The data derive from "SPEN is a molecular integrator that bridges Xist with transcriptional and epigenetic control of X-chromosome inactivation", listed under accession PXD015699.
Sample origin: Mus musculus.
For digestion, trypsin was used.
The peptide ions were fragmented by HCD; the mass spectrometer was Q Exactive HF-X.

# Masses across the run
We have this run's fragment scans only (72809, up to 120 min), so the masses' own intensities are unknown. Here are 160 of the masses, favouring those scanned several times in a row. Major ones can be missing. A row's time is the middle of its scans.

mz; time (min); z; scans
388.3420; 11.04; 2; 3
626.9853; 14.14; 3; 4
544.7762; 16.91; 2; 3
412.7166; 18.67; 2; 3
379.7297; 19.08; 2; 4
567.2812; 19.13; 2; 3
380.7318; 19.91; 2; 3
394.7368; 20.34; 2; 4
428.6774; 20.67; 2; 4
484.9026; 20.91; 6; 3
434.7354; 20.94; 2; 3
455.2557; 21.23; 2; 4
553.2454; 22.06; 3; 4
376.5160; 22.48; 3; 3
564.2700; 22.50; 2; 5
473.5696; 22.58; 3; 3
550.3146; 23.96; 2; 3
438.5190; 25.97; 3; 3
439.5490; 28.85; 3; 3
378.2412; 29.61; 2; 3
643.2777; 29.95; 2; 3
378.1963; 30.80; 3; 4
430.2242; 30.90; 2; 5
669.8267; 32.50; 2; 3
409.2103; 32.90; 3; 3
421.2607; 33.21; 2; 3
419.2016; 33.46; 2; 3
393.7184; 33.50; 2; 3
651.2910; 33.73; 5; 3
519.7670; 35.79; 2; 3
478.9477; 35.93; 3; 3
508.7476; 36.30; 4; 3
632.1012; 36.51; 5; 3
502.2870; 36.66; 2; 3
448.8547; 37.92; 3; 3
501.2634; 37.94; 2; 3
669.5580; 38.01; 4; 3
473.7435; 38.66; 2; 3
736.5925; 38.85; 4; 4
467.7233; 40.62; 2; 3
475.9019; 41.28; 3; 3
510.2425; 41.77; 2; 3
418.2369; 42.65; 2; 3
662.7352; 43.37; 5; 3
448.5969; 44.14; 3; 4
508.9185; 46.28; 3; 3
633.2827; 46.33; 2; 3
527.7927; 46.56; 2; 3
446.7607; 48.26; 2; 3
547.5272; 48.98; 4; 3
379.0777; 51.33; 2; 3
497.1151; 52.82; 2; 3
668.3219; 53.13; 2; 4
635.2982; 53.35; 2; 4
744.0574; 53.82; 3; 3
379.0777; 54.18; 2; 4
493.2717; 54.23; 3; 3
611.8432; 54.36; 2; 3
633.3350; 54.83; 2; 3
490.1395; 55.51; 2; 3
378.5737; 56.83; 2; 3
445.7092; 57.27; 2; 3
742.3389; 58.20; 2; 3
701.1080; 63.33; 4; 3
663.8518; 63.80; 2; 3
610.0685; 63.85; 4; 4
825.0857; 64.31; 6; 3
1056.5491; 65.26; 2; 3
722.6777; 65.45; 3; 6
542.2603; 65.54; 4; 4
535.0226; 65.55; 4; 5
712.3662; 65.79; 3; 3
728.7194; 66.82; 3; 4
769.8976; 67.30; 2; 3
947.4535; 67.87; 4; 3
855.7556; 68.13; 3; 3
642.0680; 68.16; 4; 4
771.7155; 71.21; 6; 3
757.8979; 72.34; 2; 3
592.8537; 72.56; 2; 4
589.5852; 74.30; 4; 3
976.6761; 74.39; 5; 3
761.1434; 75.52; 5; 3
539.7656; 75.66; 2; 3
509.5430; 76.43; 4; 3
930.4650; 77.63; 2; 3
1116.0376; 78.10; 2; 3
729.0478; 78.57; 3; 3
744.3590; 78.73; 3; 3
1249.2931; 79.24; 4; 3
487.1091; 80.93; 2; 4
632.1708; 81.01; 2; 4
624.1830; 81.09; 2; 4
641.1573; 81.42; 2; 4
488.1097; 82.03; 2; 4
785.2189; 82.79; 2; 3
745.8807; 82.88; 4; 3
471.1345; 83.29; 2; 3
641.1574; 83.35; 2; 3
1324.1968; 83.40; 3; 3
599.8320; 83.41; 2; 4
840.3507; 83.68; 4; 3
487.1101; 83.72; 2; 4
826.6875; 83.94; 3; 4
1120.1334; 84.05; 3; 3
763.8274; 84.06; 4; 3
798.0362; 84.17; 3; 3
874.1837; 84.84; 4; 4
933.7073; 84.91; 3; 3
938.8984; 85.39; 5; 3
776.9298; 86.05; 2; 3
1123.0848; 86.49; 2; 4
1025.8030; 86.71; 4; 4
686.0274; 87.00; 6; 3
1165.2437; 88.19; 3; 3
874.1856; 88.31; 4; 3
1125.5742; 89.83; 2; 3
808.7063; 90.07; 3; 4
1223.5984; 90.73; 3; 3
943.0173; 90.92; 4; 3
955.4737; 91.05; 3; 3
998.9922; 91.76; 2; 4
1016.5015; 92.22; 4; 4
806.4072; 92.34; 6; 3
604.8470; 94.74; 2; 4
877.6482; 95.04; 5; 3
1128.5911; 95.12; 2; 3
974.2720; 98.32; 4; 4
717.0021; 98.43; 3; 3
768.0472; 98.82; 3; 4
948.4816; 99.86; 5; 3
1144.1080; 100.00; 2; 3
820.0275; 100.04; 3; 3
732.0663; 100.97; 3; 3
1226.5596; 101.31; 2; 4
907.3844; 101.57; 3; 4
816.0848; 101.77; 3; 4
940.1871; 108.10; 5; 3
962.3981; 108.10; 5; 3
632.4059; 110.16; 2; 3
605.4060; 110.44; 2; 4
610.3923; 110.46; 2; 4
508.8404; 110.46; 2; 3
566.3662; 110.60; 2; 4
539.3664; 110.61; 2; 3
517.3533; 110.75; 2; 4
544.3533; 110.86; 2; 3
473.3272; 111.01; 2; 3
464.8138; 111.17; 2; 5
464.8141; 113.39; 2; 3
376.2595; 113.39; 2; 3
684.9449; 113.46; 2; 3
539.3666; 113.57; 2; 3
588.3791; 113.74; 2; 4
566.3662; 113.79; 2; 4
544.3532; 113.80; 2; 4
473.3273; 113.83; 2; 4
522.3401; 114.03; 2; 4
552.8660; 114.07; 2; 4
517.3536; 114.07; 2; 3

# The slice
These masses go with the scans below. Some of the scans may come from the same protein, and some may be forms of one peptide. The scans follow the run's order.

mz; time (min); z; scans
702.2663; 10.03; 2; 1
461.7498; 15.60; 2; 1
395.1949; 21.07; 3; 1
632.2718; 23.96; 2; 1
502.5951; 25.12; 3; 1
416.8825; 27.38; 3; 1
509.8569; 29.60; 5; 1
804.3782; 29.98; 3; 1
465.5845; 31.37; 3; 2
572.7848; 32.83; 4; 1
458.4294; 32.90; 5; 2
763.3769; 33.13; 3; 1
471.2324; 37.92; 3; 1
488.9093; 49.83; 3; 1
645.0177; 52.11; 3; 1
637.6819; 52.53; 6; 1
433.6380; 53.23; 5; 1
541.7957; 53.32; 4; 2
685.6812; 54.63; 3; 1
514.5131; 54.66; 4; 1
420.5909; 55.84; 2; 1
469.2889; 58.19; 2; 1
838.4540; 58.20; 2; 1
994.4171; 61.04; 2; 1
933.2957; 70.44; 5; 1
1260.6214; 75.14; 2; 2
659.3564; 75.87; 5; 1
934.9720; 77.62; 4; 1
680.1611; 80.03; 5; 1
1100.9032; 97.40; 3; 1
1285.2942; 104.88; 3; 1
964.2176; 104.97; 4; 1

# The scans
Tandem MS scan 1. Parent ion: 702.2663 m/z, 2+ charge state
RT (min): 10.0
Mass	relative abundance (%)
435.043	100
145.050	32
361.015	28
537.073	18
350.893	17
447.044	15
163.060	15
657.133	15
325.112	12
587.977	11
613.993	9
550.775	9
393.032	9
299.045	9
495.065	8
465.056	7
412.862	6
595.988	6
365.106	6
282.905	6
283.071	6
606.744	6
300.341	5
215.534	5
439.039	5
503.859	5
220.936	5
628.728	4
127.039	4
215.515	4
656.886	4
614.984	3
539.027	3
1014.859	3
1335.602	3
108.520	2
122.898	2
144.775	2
Fragment assignments: no ion series assigned
First choice: unknown

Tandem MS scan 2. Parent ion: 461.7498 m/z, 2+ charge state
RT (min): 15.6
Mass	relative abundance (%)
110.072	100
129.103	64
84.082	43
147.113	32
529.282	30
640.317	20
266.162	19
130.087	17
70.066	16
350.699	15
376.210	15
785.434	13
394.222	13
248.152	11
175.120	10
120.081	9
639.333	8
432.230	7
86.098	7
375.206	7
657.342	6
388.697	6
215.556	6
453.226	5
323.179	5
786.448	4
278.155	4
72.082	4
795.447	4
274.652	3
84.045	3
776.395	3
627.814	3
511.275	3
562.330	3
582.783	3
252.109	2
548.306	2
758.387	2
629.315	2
Fragment assignments: 147.113 y1+; 278.155 y2+; 375.206 y3+; 432.230 y4+; 529.282 y5+; 657.342 y6+; 785.434 y7+; 266.162 b2+; 394.222 b3+; 274.652 b5++; 323.179 b6++; 776.395 b7+; 388.697 b7++; 129.103 y1-H2O+; 130.087 y1-NH3+; 640.317 y6-NH3+; 248.152 b2-H2O+; 376.210 b3-H2O+; 758.387 b7-H2O+; 70.066 imm. P; 84.045 imm. Q-NH3; 84.082 imm. K-NH3; 110.072 imm. H
First choice: HKQPGPMK
Estimated confidence: confident
Alternatives: none

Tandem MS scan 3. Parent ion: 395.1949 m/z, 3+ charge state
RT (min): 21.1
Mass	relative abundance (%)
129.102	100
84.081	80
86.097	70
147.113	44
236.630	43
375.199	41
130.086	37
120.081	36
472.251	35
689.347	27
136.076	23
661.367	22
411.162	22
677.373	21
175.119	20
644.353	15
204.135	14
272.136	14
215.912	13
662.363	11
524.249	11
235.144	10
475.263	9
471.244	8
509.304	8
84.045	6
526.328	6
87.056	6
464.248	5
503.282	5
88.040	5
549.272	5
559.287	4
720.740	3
Fragment assignments: 147.113 y1+; 204.135 y2+; 375.199 y5+; 472.251 y6+; 236.630 y6++; 559.287 y7+; 411.162 b4+; 524.249 b5+; 129.102 y1-H2O+; 130.086 y1-NH3+; 84.081 imm. K-NH3; 86.097 imm. L/I; 88.040 imm. D
First choice: SDHALTSPGGGGK
Estimated confidence: confident
Alternatives: none

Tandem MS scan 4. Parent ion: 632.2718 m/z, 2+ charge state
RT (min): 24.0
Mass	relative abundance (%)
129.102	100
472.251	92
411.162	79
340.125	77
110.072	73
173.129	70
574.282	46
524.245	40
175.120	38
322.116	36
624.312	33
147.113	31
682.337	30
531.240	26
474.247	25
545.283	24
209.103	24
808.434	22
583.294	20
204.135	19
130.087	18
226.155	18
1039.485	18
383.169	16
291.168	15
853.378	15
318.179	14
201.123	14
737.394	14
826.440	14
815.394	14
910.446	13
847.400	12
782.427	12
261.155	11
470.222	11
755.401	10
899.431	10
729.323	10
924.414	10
Compared with scan 3, this peptide measures about 79.97 Da heavier. The peaks in common include scan 3's b4+, b5+, y1+, y2+ and y6+.
Fragment assignments: 147.113 y1+; 204.135 y2+; 261.155 y3+; 318.179 y4+; 472.251 y6+; 853.378 y9+; 924.414 y10+; 531.240 y11++; 340.125 b3+; 411.162 b4+; 524.245 b5+; 129.102 y1-H2O+; 130.087 y1-NH3+; 755.401 y9-H3PO4+; 826.440 y10-H3PO4+; 322.116 b3-H2O+; 383.169 a4+; 583.294 precursor-H3PO4++; 209.103 internal HA; 110.072 imm. H
First choice: SDHALTS[Phospho]PGGGGK
Estimated confidence: fairly confident
Alternatives: SDHALT[Phospho]SPGGGGK, doubtful
Too few site-determining ions to place the modification firmly.

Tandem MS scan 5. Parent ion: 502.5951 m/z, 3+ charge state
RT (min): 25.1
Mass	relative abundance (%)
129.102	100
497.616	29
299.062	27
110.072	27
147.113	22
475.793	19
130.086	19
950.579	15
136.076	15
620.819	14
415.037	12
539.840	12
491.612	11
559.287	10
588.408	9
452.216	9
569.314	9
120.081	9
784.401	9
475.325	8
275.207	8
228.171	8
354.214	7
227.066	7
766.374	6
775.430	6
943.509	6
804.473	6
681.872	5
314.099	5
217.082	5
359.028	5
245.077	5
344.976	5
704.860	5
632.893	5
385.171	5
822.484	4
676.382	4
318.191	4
Fragment assignments: 147.113 y1+; 569.314 y4+; 620.819 y11++; 704.860 y13++; 129.102 y1-H2O+; 130.086 y1-NH3+; 110.072 imm. H
First choice: PPAPTSASDLHREK
Estimated confidence: fairly confident
Alternatives: none

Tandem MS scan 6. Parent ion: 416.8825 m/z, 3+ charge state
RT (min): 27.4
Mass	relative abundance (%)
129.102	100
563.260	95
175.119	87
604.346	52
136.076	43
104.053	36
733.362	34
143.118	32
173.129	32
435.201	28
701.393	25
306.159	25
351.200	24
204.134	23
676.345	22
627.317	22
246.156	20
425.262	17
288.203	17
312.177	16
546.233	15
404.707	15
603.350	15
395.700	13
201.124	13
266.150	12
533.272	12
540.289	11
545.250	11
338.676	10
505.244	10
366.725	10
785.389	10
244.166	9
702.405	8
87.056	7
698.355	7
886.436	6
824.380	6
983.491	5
Fragment assignments: 175.119 y1+; 312.177 y2+; 425.262 y3+; 540.289 y4+; 627.317 y5+; 698.355 y6+; 785.389 y7+; 886.436 y8+; 983.491 y9+; 266.150 b3+; 824.380 b9+; 533.272 b6-H2O+
First choice: PPAPTSASDLHR
Estimated confidence: confident
Alternatives: none

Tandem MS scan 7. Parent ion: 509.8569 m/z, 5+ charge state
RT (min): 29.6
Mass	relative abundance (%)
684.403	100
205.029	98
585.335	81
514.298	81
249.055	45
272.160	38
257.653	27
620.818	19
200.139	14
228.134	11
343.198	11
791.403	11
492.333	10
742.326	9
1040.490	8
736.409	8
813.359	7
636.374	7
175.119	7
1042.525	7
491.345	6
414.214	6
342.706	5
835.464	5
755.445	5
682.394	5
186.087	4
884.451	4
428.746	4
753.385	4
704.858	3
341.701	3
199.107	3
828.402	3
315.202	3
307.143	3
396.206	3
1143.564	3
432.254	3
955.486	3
Fragment assignments: 432.254 y3+; 682.394 y5+; 341.701 y5++; 884.451 y7+; 955.486 y8+; 1042.525 y9+; 1143.564 y10+; 620.818 y11++; 414.214 y11+++; 704.858 y13++; 753.385 y14++; 228.134 b2+; 828.402 b8+; 1040.490 b10+; 200.139 a2+
First choice: NLAPHHASPDPPAPTSASDLHREK
Estimated confidence: fairly confident
Alternatives: none

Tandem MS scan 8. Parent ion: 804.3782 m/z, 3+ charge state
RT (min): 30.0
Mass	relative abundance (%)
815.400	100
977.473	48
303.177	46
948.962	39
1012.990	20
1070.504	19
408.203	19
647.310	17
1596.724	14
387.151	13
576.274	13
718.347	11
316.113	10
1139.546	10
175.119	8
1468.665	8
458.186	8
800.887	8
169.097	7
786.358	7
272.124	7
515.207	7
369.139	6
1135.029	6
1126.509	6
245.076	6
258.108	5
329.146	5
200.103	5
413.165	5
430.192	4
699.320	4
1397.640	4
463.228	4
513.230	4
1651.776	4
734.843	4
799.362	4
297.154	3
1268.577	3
Fragment assignments: 175.119 y1+; 303.177 y2+; 576.274 y5+; 647.310 y6+; 718.347 y7+; 815.400 y8+; 408.203 y8++; 800.887 y15++; 948.962 y18++; 977.473 y19++; 1012.990 y20++; 1070.504 y21++; 1135.029 y22++; 272.124 b3+; 387.151 b4+; 458.186 b5+; 515.207 b6+; 1139.546 b12+; 1268.577 b13+; 1397.640 b14+; 699.320 b14++; 1468.665 b15+; 734.843 b15++; 1596.724 b16+; 463.228 y9-H2O++; 1126.509 y11-NH3+; 369.139 b4-H2O+; 430.192 a5+; 169.097 internal PA; 200.103 internal AQ; 245.076 internal ED; 297.154 internal PAQ; 316.113 internal AED; 329.146 internal EAQ; 513.230 internal PAAGTD
First choice: AAEDAGPAQTRAEEAQPAAGTDQR
Estimated confidence: confident
Alternatives: none

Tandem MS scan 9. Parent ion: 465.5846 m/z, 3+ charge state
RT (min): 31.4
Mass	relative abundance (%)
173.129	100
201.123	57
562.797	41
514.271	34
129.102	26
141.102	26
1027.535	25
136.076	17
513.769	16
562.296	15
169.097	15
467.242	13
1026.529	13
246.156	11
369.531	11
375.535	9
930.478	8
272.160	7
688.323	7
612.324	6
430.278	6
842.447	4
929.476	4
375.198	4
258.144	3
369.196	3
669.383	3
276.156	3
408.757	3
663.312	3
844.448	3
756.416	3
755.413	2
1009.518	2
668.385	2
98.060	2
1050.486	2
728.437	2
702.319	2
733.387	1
Fragment assignments: 246.156 y2+; 430.278 y4+; 668.385 y6+; 755.413 y7+; 842.447 y8+; 929.476 y9+; 1026.529 y10+; 513.769 y10++; 562.296 y11++; 375.198 y11+++; 201.123 b2+; 272.160 b3+; 1009.518 y10-NH3+; 173.129 a2+; 141.102 internal AP-CO; 169.097 internal AP
First choice: SLAPPSSSHTAIAR
Estimated confidence: confident
Alternatives: none

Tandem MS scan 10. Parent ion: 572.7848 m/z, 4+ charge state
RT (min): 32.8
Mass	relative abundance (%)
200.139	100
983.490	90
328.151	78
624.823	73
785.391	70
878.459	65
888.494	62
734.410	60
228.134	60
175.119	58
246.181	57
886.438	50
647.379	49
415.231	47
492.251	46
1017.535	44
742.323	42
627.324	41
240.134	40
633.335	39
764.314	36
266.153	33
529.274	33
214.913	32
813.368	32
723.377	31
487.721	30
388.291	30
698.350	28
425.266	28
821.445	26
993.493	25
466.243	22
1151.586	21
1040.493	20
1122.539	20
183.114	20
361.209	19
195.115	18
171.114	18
Compared with scan 7, this peptide measures about 257.14 Da lighter. Recurring here: scan 7's b2+ and b10+. Shifted by that mass: scan 7's y3+ to 175.119 (y1+ here), y5+ to 425.266 (y3+ here), y7+ to 627.324 (y5+ here), y8+ to 698.350 (y6+ here), y9+ to 785.391 (y7+ here).
Fragment assignments: 175.119 y1+; 425.266 y3+; 627.324 y5+; 698.350 y6+; 785.391 y7+; 886.438 y8+; 983.490 y9+; 492.251 y9++; 1151.586 y11+; 624.823 y12++; 228.134 b2+; 1040.493 b10+; 723.377 b7-H2O+; 200.139 a2+; 195.115 internal PP
First choice: NLAPHHASPDPPAPTSASDLHR
Estimated confidence: fairly confident
Alternatives: none

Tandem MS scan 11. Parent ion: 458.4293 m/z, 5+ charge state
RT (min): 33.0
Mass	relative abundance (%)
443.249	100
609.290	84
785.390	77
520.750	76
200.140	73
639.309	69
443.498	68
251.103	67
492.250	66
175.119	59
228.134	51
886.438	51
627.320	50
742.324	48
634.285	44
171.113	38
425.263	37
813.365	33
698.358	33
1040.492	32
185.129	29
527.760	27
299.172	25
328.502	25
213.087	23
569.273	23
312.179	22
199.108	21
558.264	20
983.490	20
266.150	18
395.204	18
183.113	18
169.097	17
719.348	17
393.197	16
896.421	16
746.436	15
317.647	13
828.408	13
Same neutral mass as scan 10, at another charge and at about the same time. Shared peaks include that scan's y1+, y3+, y5+, y6+, y7+, y8+, y9+ and y9++.
Fragment assignments: 175.119 y1+; 312.179 y2+; 425.263 y3+; 627.320 y5+; 698.358 y6+; 785.390 y7+; 393.197 y7++; 886.438 y8+; 983.490 y9+; 492.250 y9++; 328.502 y9+++; 228.134 b2+; 299.172 b3+; 828.408 b8+; 1040.492 b10+; 520.750 b10++; 569.273 b11++; 609.290 b12-NH3++; 200.140 a2+; 169.097 internal AP; 171.113 internal PT-CO; 185.129 internal LA; 199.108 internal PT; 213.087 internal PD; 266.150 internal PPA
First choice: NLAPHHASPDPPAPTSASDLHR
Estimated confidence: confident
Alternatives: none

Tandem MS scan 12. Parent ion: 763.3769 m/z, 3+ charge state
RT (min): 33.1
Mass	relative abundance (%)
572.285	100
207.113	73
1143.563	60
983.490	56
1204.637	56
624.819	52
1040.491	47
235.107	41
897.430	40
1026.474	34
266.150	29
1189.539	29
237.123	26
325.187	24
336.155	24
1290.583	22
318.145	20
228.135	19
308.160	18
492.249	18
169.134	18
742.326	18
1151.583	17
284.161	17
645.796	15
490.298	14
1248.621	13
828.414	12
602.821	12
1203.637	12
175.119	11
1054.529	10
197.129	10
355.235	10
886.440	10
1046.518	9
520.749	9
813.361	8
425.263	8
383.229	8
The same neutral mass as scan 10, in a different charge state and at about the same time. The peaks in common include scan 10's b10+, y1+, y3+, y8+, y9+, y9++, y11+ and y12++.
Fragment assignments: 175.119 y1+; 425.263 y3+; 886.440 y8+; 983.490 y9+; 492.249 y9++; 1054.529 y10+; 1151.583 y11+; 624.819 y12++; 228.135 b2+; 828.414 b8+; 1040.491 b10+; 520.749 b10++; 266.150 internal PPA
First choice: NLAPHHASPDPPAPTSASDLHR
Estimated confidence: fairly confident
Alternatives: none
Probable co-eluting peptide: SFTYEYEDSKQK/2 at m/z 762.85, with 235.107 b2+; 336.155 b3+; 490.298 y4+; 897.430 y7+; 1026.474 y8+; 1189.539 y9+; 1290.583 y10+

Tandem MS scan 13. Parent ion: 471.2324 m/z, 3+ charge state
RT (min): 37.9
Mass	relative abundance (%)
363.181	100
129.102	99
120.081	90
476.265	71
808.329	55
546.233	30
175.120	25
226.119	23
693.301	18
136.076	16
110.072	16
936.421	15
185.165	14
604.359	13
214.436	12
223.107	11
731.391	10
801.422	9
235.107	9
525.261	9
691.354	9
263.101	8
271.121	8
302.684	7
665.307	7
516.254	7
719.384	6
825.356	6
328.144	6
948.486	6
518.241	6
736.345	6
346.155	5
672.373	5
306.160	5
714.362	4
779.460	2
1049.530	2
Fragment assignments: 175.120 y1+; 306.160 y2+; 363.181 y3+; 476.265 y4+; 604.359 y5+; 302.684 y5++; 719.384 y6+; 546.233 b4+; 693.301 b5+; 808.329 b6+; 936.421 b7+; 525.261 b8++; 346.155 y3-NH3+; 271.121 b2-NH3+; 516.254 b8-H2O++; 518.241 a4+; 665.307 a5+; 235.107 internal FD-CO; 263.101 internal FD; 120.081 imm. F
First choice: MREEFDKIGMR
Estimated confidence: confident
Alternatives: none

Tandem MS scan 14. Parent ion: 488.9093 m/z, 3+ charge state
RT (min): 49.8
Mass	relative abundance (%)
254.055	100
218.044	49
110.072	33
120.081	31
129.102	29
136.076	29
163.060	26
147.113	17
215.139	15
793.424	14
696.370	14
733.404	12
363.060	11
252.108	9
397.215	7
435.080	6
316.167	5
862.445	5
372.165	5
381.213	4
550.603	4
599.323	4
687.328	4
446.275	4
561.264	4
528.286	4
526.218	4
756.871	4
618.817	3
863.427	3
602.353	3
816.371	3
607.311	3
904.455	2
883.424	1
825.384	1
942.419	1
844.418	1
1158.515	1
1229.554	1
Fragment assignments: 147.113 y1+; 381.213 y3+; 528.286 y4+; 599.323 y5+; 696.370 y6+; 793.424 y7+; 397.215 y7++; 129.102 y1-H2O+; 904.455 y8-NH3+; 316.167 internal PAF; 120.081 imm. F
First choice: SPGNTSQPPAFFSK
Estimated confidence: fairly confident
Alternatives: none

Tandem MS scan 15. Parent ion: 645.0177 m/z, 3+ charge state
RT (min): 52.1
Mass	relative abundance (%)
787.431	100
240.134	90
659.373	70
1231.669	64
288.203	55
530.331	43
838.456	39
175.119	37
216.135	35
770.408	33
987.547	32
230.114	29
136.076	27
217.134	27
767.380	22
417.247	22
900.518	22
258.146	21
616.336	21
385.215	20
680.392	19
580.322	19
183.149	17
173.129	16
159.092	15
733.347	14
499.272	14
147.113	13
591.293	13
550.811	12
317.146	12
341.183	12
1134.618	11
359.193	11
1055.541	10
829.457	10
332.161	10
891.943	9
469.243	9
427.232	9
Fragment assignments: 175.119 y1+; 288.203 y2+; 417.247 y3+; 530.331 y4+; 659.373 y5+; 787.431 y6+; 900.518 y7+; 987.547 y8+; 1134.618 y9+; 1231.669 y10+; 616.336 y10++; 680.392 y11++; 838.456 y14++; 258.146 b2+; 359.193 b3+; 770.408 y6-NH3+; 385.215 y6-H2O++; 829.457 y14-H2O++; 240.134 b2-H2O+; 341.183 b3-H2O+; 469.243 b4-H2O+; 216.135 internal SK; 230.114 internal TQ; 317.146 internal TQS; 332.161 internal PFS
First choice: EKTQSKPFSIQELELR
Estimated confidence: confident
Alternatives: none

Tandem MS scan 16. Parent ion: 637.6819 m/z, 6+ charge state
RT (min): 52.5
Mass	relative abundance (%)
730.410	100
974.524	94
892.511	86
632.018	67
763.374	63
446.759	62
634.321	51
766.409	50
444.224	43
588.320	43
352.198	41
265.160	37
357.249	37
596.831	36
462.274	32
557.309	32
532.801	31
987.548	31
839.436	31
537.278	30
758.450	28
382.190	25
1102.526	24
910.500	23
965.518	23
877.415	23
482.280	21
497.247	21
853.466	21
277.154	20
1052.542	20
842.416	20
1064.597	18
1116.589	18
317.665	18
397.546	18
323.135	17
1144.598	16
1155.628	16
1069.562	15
Fragment assignments: 892.511 y8+; 446.759 y8++; 482.280 y9++; 1064.597 y10+; 532.801 y10++; 596.831 y11++; 910.500 b17++; 974.524 b18++; 588.320 y11-NH3++; 965.518 b18-H2O++; 1144.598 b22-H2O++
First choice: LSAEAAHLPHLRPLPESQPSSSPLLQTAPGIKGHQR
Estimated confidence: tentative
Alternatives: none

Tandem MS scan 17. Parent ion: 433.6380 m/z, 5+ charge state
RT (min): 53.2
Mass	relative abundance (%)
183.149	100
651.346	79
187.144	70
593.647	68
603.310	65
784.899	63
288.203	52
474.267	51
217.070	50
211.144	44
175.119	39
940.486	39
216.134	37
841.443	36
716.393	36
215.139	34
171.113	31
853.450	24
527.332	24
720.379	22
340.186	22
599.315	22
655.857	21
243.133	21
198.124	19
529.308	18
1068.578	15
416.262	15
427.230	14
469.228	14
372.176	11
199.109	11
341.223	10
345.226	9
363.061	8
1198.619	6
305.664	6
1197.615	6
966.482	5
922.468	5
Fragment assignments: 175.119 y1+; 288.203 y2+; 474.267 y4+; 603.310 y5+; 716.393 y6+; 853.450 y7+; 427.230 y7++; 940.486 y8+; 1068.578 y9+; 1197.615 y10+; 599.315 y10++; 655.857 y11++; 720.379 y12++; 784.899 y13++; 841.443 y14++; 593.647 y15+++; 171.113 b2+; 922.468 y8-H2O+; 183.149 internal PL-CO; 198.124 internal SK-H2O; 211.144 internal PL; 215.139 internal LE-CO; 216.134 internal SK; 243.133 internal LE; 340.186 internal PLE; 372.176 internal LEE; 469.228 internal PLEE; 1198.619 y10+ 13C
First choice: GLSKPLEELEKSHLEGELR
Estimated confidence: confident
Alternatives: none

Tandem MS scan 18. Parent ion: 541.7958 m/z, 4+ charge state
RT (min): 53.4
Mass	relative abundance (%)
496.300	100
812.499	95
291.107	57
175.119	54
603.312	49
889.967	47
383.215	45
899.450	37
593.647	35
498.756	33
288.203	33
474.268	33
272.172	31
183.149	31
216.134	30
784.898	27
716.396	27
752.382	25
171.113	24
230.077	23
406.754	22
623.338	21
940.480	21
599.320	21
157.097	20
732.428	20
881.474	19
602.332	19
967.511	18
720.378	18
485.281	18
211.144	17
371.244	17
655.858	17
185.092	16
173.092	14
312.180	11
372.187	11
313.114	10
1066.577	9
Same neutral mass as scan 17, in a different charge state and at about the same time. The peaks in common include scan 17's y5+, y6+, y8+, y10++, y11++, y12++, y13++ and y15+++.
Fragment assignments: 175.119 y1+; 288.203 y2+; 474.268 y4+; 603.312 y5+; 716.396 y6+; 940.480 y8+; 599.320 y10++; 655.858 y11++; 720.378 y12++; 784.898 y13++; 889.967 y15++; 593.647 y15+++; 171.113 b2+
First choice: GLSKPLEELEKSHLEGELR
Estimated confidence: confident
Alternatives: none

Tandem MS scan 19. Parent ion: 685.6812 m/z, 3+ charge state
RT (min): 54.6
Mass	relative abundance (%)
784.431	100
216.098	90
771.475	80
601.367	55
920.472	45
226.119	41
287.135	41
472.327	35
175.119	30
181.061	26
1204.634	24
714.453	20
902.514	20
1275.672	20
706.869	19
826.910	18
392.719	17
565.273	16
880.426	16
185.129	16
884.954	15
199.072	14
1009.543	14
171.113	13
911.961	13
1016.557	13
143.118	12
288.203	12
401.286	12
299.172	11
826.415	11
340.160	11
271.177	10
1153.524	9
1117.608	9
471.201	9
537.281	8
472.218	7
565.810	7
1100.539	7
Fragment assignments: 175.119 y1+; 288.203 y2+; 401.286 y3+; 472.327 y4+; 601.367 y5+; 714.453 y6+; 771.475 y7+; 902.514 y8+; 1016.557 y9+; 1117.608 y10+; 1204.634 y11+; 1275.672 y12+; 706.869 y13++; 884.954 y16++; 920.472 y17++; 216.098 b2+; 287.135 b3+; 1153.524 b11+; 271.177 y2-NH3+; 826.415 y15-H2O++; 826.910 y15-NH3++; 911.961 y17-NH3++; 199.072 b2-NH3+; 143.118 internal AV-CO; 171.113 internal AV; 185.129 internal AI; 299.172 internal QAV
First choice: SQAVQEHASTNMGLEAIIR
Estimated confidence: confident
Alternatives: none
Probable co-eluting peptide: NPQMPQYTSPQPGSALSPR/3 at m/z 686.00, with 340.160 b3+; 471.201 b4+; 784.431 y8+; 1009.543 y10+

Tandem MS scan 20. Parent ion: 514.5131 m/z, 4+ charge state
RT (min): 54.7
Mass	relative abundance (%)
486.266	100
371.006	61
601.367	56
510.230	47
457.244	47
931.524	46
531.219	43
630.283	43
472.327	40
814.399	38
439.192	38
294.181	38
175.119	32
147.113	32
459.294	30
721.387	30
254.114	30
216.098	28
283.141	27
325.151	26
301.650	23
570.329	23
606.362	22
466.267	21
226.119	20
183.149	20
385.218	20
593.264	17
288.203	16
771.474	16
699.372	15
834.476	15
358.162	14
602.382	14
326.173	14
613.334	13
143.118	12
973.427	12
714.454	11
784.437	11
Same neutral mass as scan 19, at another charge and at about the same time. Shared peaks include that scan's b2+, y1+, y2+, y4+, y5+, y6+ and y7+.
Fragment assignments: 175.119 y1+; 288.203 y2+; 472.327 y4+; 601.367 y5+; 714.454 y6+; 771.474 y7+; 216.098 b2+
First choice: SQAVQEHASTNMGLEAIIR
Estimated confidence: fairly confident
Alternatives: none
Probable co-eluting peptide: TYHEVVDEIYFK/3 at m/z 514.92, with 147.113 y1+; 294.181 y2+; 457.244 y3+; 531.219 b4+; 570.329 y4+; 699.372 y5+; 814.399 y6+; 973.427 b8+

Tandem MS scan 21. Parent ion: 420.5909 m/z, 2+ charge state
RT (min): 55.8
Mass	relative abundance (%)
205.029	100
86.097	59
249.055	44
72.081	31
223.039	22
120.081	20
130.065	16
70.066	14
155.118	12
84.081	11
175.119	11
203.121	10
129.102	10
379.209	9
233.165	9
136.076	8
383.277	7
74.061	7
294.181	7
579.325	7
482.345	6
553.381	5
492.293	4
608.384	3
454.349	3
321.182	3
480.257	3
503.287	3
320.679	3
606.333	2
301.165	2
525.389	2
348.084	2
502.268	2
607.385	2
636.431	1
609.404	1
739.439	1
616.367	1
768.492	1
Fragment assignments: no ion series assigned
First choice: not identified
Seems to contain ions of: RILVATNLFGR/3 at m/z 420.59, with 175.119 y1+; 379.209 y3+; 383.277 b3+; 482.345 b4+; 492.293 y4+; 553.381 b5+; 606.333 y5+

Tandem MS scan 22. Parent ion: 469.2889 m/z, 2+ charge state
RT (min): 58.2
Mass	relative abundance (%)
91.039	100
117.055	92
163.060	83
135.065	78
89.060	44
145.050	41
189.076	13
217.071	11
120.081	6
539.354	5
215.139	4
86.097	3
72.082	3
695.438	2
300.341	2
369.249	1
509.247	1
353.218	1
Fragment assignments: 369.249 y3+; 539.354 y5+; 695.438 y7+; 215.139 a2+; 72.082 imm. V; 86.097 imm. L/I
First choice: ELGVGLALR[Label:13C(6)15N(4)]
Estimated confidence: tentative
Alternatives: none

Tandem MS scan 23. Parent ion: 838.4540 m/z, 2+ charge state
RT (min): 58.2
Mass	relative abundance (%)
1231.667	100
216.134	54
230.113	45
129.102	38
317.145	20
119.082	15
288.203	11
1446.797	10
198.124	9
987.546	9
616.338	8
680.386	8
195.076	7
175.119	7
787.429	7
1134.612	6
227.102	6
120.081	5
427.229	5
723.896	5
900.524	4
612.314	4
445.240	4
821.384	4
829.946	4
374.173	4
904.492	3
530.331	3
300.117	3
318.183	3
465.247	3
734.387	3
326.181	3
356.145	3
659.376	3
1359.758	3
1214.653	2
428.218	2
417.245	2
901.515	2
Compared with scan 15, this peptide measures about 257.14 Da lighter. Recurring here: scan 15's y4+, y5+, y6+, y8+, y9+, y10+, y10++ and y11++.
Fragment assignments: 175.119 y1+; 288.203 y2+; 417.245 y3+; 530.331 y4+; 659.376 y5+; 787.429 y6+; 987.546 y8+; 1134.612 y9+; 1231.667 y10+; 616.338 y10++; 1359.758 y11+; 680.386 y11++; 1446.797 y12+; 723.896 y12++; 230.113 b2+; 317.145 b3+; 445.240 b4+; 300.117 b3-NH3+; 427.229 b4-H2O+; 428.218 b4-NH3+; 829.946 precursor-NH3++; 198.124 internal SK-H2O; 216.134 internal SK; 120.081 imm. F
First choice: TQSKPFSIQELELR
Estimated confidence: confident
Alternatives: none

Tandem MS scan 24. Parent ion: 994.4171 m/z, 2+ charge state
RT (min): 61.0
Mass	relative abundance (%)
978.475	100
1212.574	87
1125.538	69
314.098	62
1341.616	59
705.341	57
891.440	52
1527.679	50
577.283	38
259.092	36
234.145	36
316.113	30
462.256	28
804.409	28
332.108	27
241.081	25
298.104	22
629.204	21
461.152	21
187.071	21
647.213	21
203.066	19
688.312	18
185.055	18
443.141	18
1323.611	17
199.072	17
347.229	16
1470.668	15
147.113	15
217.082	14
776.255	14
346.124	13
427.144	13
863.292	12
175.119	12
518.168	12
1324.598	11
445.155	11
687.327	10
Fragment assignments: 147.113 y1+; 234.145 y2+; 347.229 y3+; 462.256 y4+; 577.283 y5+; 705.341 y6+; 804.409 y7+; 891.440 y8+; 978.475 y9+; 1125.538 y10+; 1212.574 y11+; 1341.616 y12+; 1470.668 y13+; 1527.679 y14+; 203.066 b2+; 332.108 b3+; 461.152 b4+; 518.168 b5+; 647.213 b6+; 776.255 b7+; 863.292 b8+; 687.327 y6-H2O+; 688.312 y6-NH3+; 1323.611 y12-H2O+; 1324.598 y12-NH3+; 185.055 b2-H2O+; 314.098 b3-H2O+; 443.141 b4-H2O+; 629.204 b6-H2O+; 187.071 internal EG; 199.072 internal SE-H2O; 217.082 internal SE; 241.081 internal EE-H2O; 259.092 internal EE; 298.104 internal EEG-H2O; 316.113 internal EEG; 346.124 internal SEE; 445.155 internal EEGE
First choice: DSEEGEESFSSVQDDLSK
Estimated confidence: confident
Alternatives: none

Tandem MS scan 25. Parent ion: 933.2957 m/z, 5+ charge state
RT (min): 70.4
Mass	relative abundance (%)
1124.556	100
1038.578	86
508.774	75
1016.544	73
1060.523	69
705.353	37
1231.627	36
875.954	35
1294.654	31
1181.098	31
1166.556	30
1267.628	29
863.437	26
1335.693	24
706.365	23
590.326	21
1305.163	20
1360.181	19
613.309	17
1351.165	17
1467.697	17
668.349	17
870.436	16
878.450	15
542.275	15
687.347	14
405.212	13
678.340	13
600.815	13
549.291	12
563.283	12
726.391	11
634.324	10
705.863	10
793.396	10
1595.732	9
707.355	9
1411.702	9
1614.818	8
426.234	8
Fragment assignments: 590.326 y6+; 705.353 y7+; 563.283 y10++; 1335.693 y12+; 668.349 y12++; 875.954 y16++; 405.212 b3+; 634.324 b5+; 1038.578 b17++; 687.347 y7-H2O+; 426.234 internal PLTN
First choice: YIQQTKPLTLERTINLYPLTNYTFGTKEPLYEKDSSVAAR
Estimated confidence: tentative
Alternatives: none

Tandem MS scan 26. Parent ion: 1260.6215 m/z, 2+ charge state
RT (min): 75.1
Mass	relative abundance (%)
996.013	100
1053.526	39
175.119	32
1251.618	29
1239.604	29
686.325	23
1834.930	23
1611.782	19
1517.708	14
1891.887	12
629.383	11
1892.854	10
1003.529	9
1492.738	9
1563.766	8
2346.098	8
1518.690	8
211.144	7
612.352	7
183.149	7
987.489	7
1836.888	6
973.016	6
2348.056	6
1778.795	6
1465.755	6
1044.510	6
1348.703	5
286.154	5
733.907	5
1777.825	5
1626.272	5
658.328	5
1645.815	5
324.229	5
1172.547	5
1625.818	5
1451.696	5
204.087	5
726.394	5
Fragment assignments: 175.119 y1+; 629.383 y5+; 1003.529 y8+; 1348.703 y11+; 1492.738 y13+; 1834.930 y17+; 996.013 y18++; 1053.526 y19++; 286.154 b2+; 686.325 b5+; 1172.547 b11+; 1517.708 b14+; 1777.825 b16+; 1891.887 b17+; 2346.098 b21+; 612.352 y5-NH3+; 726.394 y6-NH3+; 987.489 y18-NH3++; 1044.510 y19-H2O++; 658.328 a5+; 1251.618 precursor-H2O++; 183.149 internal PL-CO; 211.144 internal PL; 324.229 internal PLI
First choice: VWEDRPSSAGSTPFPYNPLIMR
Estimated confidence: fairly confident
Alternatives: none

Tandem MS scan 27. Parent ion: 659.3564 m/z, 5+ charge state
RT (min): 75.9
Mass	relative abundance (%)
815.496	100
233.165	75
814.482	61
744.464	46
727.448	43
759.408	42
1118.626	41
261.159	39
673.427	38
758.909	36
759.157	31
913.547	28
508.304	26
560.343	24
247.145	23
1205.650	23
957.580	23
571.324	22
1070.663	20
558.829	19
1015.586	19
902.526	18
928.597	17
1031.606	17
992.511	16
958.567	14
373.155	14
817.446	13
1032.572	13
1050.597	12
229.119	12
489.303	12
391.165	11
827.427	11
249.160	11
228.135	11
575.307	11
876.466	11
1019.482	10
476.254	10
Fragment assignments: 727.448 y6+; 814.482 y7+; 913.547 y8+; 1050.597 y9+; 902.526 y15++; 261.159 b2+; 1205.650 y21-H2O++; 1019.482 b9-H2O+; 233.165 a2+
First choice: IFIYDGRGDNQPLHIFDKLHVSPLTQIR
Estimated confidence: tentative
Alternatives: none

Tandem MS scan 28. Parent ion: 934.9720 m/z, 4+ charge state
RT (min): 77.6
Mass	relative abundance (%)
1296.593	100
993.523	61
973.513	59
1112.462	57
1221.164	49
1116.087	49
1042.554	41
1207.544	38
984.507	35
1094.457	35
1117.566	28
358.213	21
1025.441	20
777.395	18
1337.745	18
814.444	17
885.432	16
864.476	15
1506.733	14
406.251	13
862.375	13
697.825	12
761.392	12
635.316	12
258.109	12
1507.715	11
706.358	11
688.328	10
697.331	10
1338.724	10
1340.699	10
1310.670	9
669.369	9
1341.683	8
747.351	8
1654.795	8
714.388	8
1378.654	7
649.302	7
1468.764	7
Fragment assignments: 406.251 y3+; 635.316 y6+; 706.358 y7+; 777.395 y8+; 973.513 y10+; 1337.745 y13+; 669.369 y13++; 864.476 y16++; 1042.554 y19++; 1116.087 y20++; 1221.164 y22++; 814.444 y22+++; 747.351 b6+; 862.375 b7+; 1025.441 b8+; 1112.462 b9+; 1296.593 b11+; 697.331 b12++; 1506.733 b13+; 984.507 y18-NH3++; 1094.457 b9-H2O+; 1207.544 b10-H2O+; 688.328 b12-H2O++; 258.109 internal QE; 358.213 internal PLF; 714.388 internal PLFVQE
First choice: SDLFFHDYSIAPLFVQENYLHVKPVAAGGDMKK
Estimated confidence: fairly confident
Alternatives: none

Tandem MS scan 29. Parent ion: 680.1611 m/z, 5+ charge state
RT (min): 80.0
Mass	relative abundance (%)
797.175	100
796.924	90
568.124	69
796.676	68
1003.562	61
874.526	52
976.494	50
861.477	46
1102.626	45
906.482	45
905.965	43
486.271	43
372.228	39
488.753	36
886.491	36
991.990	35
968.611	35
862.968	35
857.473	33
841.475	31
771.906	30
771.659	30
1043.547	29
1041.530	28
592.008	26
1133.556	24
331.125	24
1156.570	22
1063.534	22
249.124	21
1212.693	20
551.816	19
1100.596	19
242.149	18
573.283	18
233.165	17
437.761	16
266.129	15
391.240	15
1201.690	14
Fragment assignments: 372.228 y3+; 486.271 y4+; 874.526 y7+; 437.761 y7++; 1003.562 y8+; 1102.626 y9+; 551.816 y9++; 1201.690 y10+; 857.473 y22+++; 1041.530 b27+++; 906.482 y15-NH3++
First choice: NVTFEHVKGVEEAKQELQEVVEFLKNPQK
Estimated confidence: fairly confident
Alternatives: none

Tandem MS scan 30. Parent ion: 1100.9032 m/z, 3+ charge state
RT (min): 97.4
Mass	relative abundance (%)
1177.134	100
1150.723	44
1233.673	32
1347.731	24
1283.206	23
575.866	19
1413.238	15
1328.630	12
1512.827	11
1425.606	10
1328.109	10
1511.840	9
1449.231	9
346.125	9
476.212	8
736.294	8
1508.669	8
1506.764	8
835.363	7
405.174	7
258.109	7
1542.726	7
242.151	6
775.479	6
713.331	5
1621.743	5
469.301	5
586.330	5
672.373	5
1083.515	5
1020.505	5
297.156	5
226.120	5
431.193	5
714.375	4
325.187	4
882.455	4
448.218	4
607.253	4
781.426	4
Fragment assignments: 1512.827 y13+; 1177.134 y22++; 1233.673 y23++; 1283.206 y24++; 1347.731 y25++; 1413.238 y26++; 405.174 b4+; 476.212 b5+; 607.253 b6+; 736.294 b7+; 835.363 b8+; 1506.764 b29++; 586.330 y10-NH3++; 1328.630 b13-H2O+; 448.218 a5+; 242.151 internal AGL; 258.109 internal ADA; 325.187 internal LNP; 431.193 internal AMEV
First choice: AFADAMEVIPSTLAENAGLNPISTVTELRNR
Estimated confidence: fairly confident
Alternatives: none

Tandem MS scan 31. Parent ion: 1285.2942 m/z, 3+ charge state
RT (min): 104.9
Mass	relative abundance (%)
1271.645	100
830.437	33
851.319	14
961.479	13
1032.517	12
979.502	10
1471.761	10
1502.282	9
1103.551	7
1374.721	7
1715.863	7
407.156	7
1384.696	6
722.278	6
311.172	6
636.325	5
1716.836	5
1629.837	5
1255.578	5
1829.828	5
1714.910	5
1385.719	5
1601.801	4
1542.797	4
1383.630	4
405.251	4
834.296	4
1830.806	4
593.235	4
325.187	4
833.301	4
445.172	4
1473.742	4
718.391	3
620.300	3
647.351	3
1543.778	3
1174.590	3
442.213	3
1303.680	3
Fragment assignments: 620.300 y6+; 830.437 y8+; 961.479 y9+; 1032.517 y10+; 1103.551 y11+; 1174.590 y12+; 1271.645 y13+; 636.325 y13++; 1471.761 y15+; 1542.797 y16+; 1629.837 y17+; 1502.282 y31++; 407.156 b3+; 593.235 b4+; 722.278 b5+; 851.319 b6+; 1383.630 b12+; 1829.828 b16+; 834.296 b6-NH3+; 311.172 internal PAAA; 325.187 internal NPL; 405.251 internal PPPL; 442.213 internal PAAAM; 445.172 internal WEE
First choice: YDQWEEPPPLGANAFNPLNASASLPAAAMPITTADGR
Estimated confidence: fairly confident
Alternatives: none

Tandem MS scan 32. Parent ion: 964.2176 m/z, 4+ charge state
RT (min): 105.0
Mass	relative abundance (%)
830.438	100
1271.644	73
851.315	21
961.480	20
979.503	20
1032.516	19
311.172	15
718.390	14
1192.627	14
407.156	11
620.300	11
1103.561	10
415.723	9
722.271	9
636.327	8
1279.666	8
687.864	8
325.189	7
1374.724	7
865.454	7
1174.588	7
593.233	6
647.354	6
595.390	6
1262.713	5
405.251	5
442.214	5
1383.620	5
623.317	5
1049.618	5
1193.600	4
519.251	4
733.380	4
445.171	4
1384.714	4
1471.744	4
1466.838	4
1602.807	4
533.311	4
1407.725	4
The same neutral mass as scan 31, in a different charge state and at about the same time. Recurring here: that scan's y8+, y9+, y10+, y11+, y12+, y13+, y13++ and y15+.
Fragment assignments: 519.251 y5+; 620.300 y6+; 733.380 y7+; 830.438 y8+; 415.723 y8++; 961.480 y9+; 1032.516 y10+; 1103.561 y11+; 1174.588 y12+; 1271.644 y13+; 636.327 y13++; 1384.714 y14+; 1471.744 y15+; 407.156 b3+; 593.233 b4+; 722.271 b5+; 851.315 b6+; 1383.620 b12+; 311.172 internal PAAA; 325.189 internal NPL; 405.251 internal PPPL; 442.214 internal PAAAM; 445.171 internal WEE; 533.311 internal PPPLGA
First choice: YDQWEEPPPLGANAFNPLNASASLPAAAMPITTADGR
Estimated confidence: fairly confident
Alternatives: none

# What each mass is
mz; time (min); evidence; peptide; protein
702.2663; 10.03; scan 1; no label; -
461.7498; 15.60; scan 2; HKQPGPMK; Ncor2
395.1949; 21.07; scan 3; SDHALTSPGGGGK; Ncor2
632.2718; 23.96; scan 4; SDHALTS[Phospho]PGGGGK (site uncertain); Ncor2
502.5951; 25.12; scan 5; PPAPTSASDLHREK; Ncor2
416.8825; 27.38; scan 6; PPAPTSASDLHR; Ncor2
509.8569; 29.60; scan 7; NLAPHHASPDPPAPTSASDLHREK; Ncor2
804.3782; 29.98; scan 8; AAEDAGPAQTRAEEAQPAAGTDQR; Hnrnpll
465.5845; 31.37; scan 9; SLAPPSSSHTAIAR; Ncor2
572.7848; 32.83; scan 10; NLAPHHASPDPPAPTSASDLHR; Ncor2
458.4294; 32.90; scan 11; NLAPHHASPDPPAPTSASDLHR; Ncor2
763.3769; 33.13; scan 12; NLAPHHASPDPPAPTSASDLHR; Ncor2
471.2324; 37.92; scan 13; MREEFDKIGMR; Nudt21
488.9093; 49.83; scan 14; SPGNTSQPPAFFSK; Ncor2
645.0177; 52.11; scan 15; EKTQSKPFSIQELELR; Ncor2
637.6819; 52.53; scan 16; LSAEAAHLPHLRPLPESQPSSSPLLQTAPGIKGHQR (uncertain); Ncor2, if the peptide is right
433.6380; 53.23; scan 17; GLSKPLEELEKSHLEGELR; Ncor2
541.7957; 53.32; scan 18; GLSKPLEELEKSHLEGELR; Ncor2
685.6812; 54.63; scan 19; SQAVQEHASTNMGLEAIIR; Ncor2
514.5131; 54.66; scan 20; SQAVQEHASTNMGLEAIIR; Ncor2
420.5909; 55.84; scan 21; no label; -
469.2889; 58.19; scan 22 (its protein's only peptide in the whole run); ELGVGLALR[Label:13C(6)15N(4)] (uncertain); Fabp5, if the peptide is right (rests on one peptide)
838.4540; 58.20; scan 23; TQSKPFSIQELELR; Ncor2
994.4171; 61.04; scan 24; DSEEGEESFSSVQDDLSK; Rfc1
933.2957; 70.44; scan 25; YIQQTKPLTLERTINLYPLTNYTFGTKEPLYEKDSSVAAR (uncertain); Nudt21, if the peptide is right
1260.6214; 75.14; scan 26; VWEDRPSSAGSTPFPYNPLIMR; Ncor2
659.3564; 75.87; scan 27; IFIYDGRGDNQPLHIFDKLHVSPLTQIR (uncertain); Ppwd1, if the peptide is right
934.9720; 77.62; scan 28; SDLFFHDYSIAPLFVQENYLHVKPVAAGGDMKK; Rfc1
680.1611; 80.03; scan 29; NVTFEHVKGVEEAKQELQEVVEFLKNPQK; Yme1l1
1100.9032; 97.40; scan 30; AFADAMEVIPSTLAENAGLNPISTVTELRNR; Cct4
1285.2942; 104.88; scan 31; YDQWEEPPPLGANAFNPLNASASLPAAAMPITTADGR; Ncor2
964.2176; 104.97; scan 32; YDQWEEPPPLGANAFNPLNASASLPAAAMPITTADGR; Ncor2

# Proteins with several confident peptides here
- Scans 2, 3, 4, 5, 6, 7, 9, 10, 11, 12, 14, 15, 17, 18, 19, 20, 23, 26, 31 and 32: 14 peptides of Nuclear receptor corepressor 2 (Ncor2, Q9WU42). These scans cover residues 1938-1951, 1956-1993, 2024-2050, 2215-2228, 2283-2301, 2308-2357 and 2404-2425 of its 2472 residues. Scan 16 may belong here too.
- Scans 24 and 28: 2 peptides of Replication factor C subunit 1 (Rfc1, P35601). These scans cover residues 243-260 and 855-887 of its 1131 residues.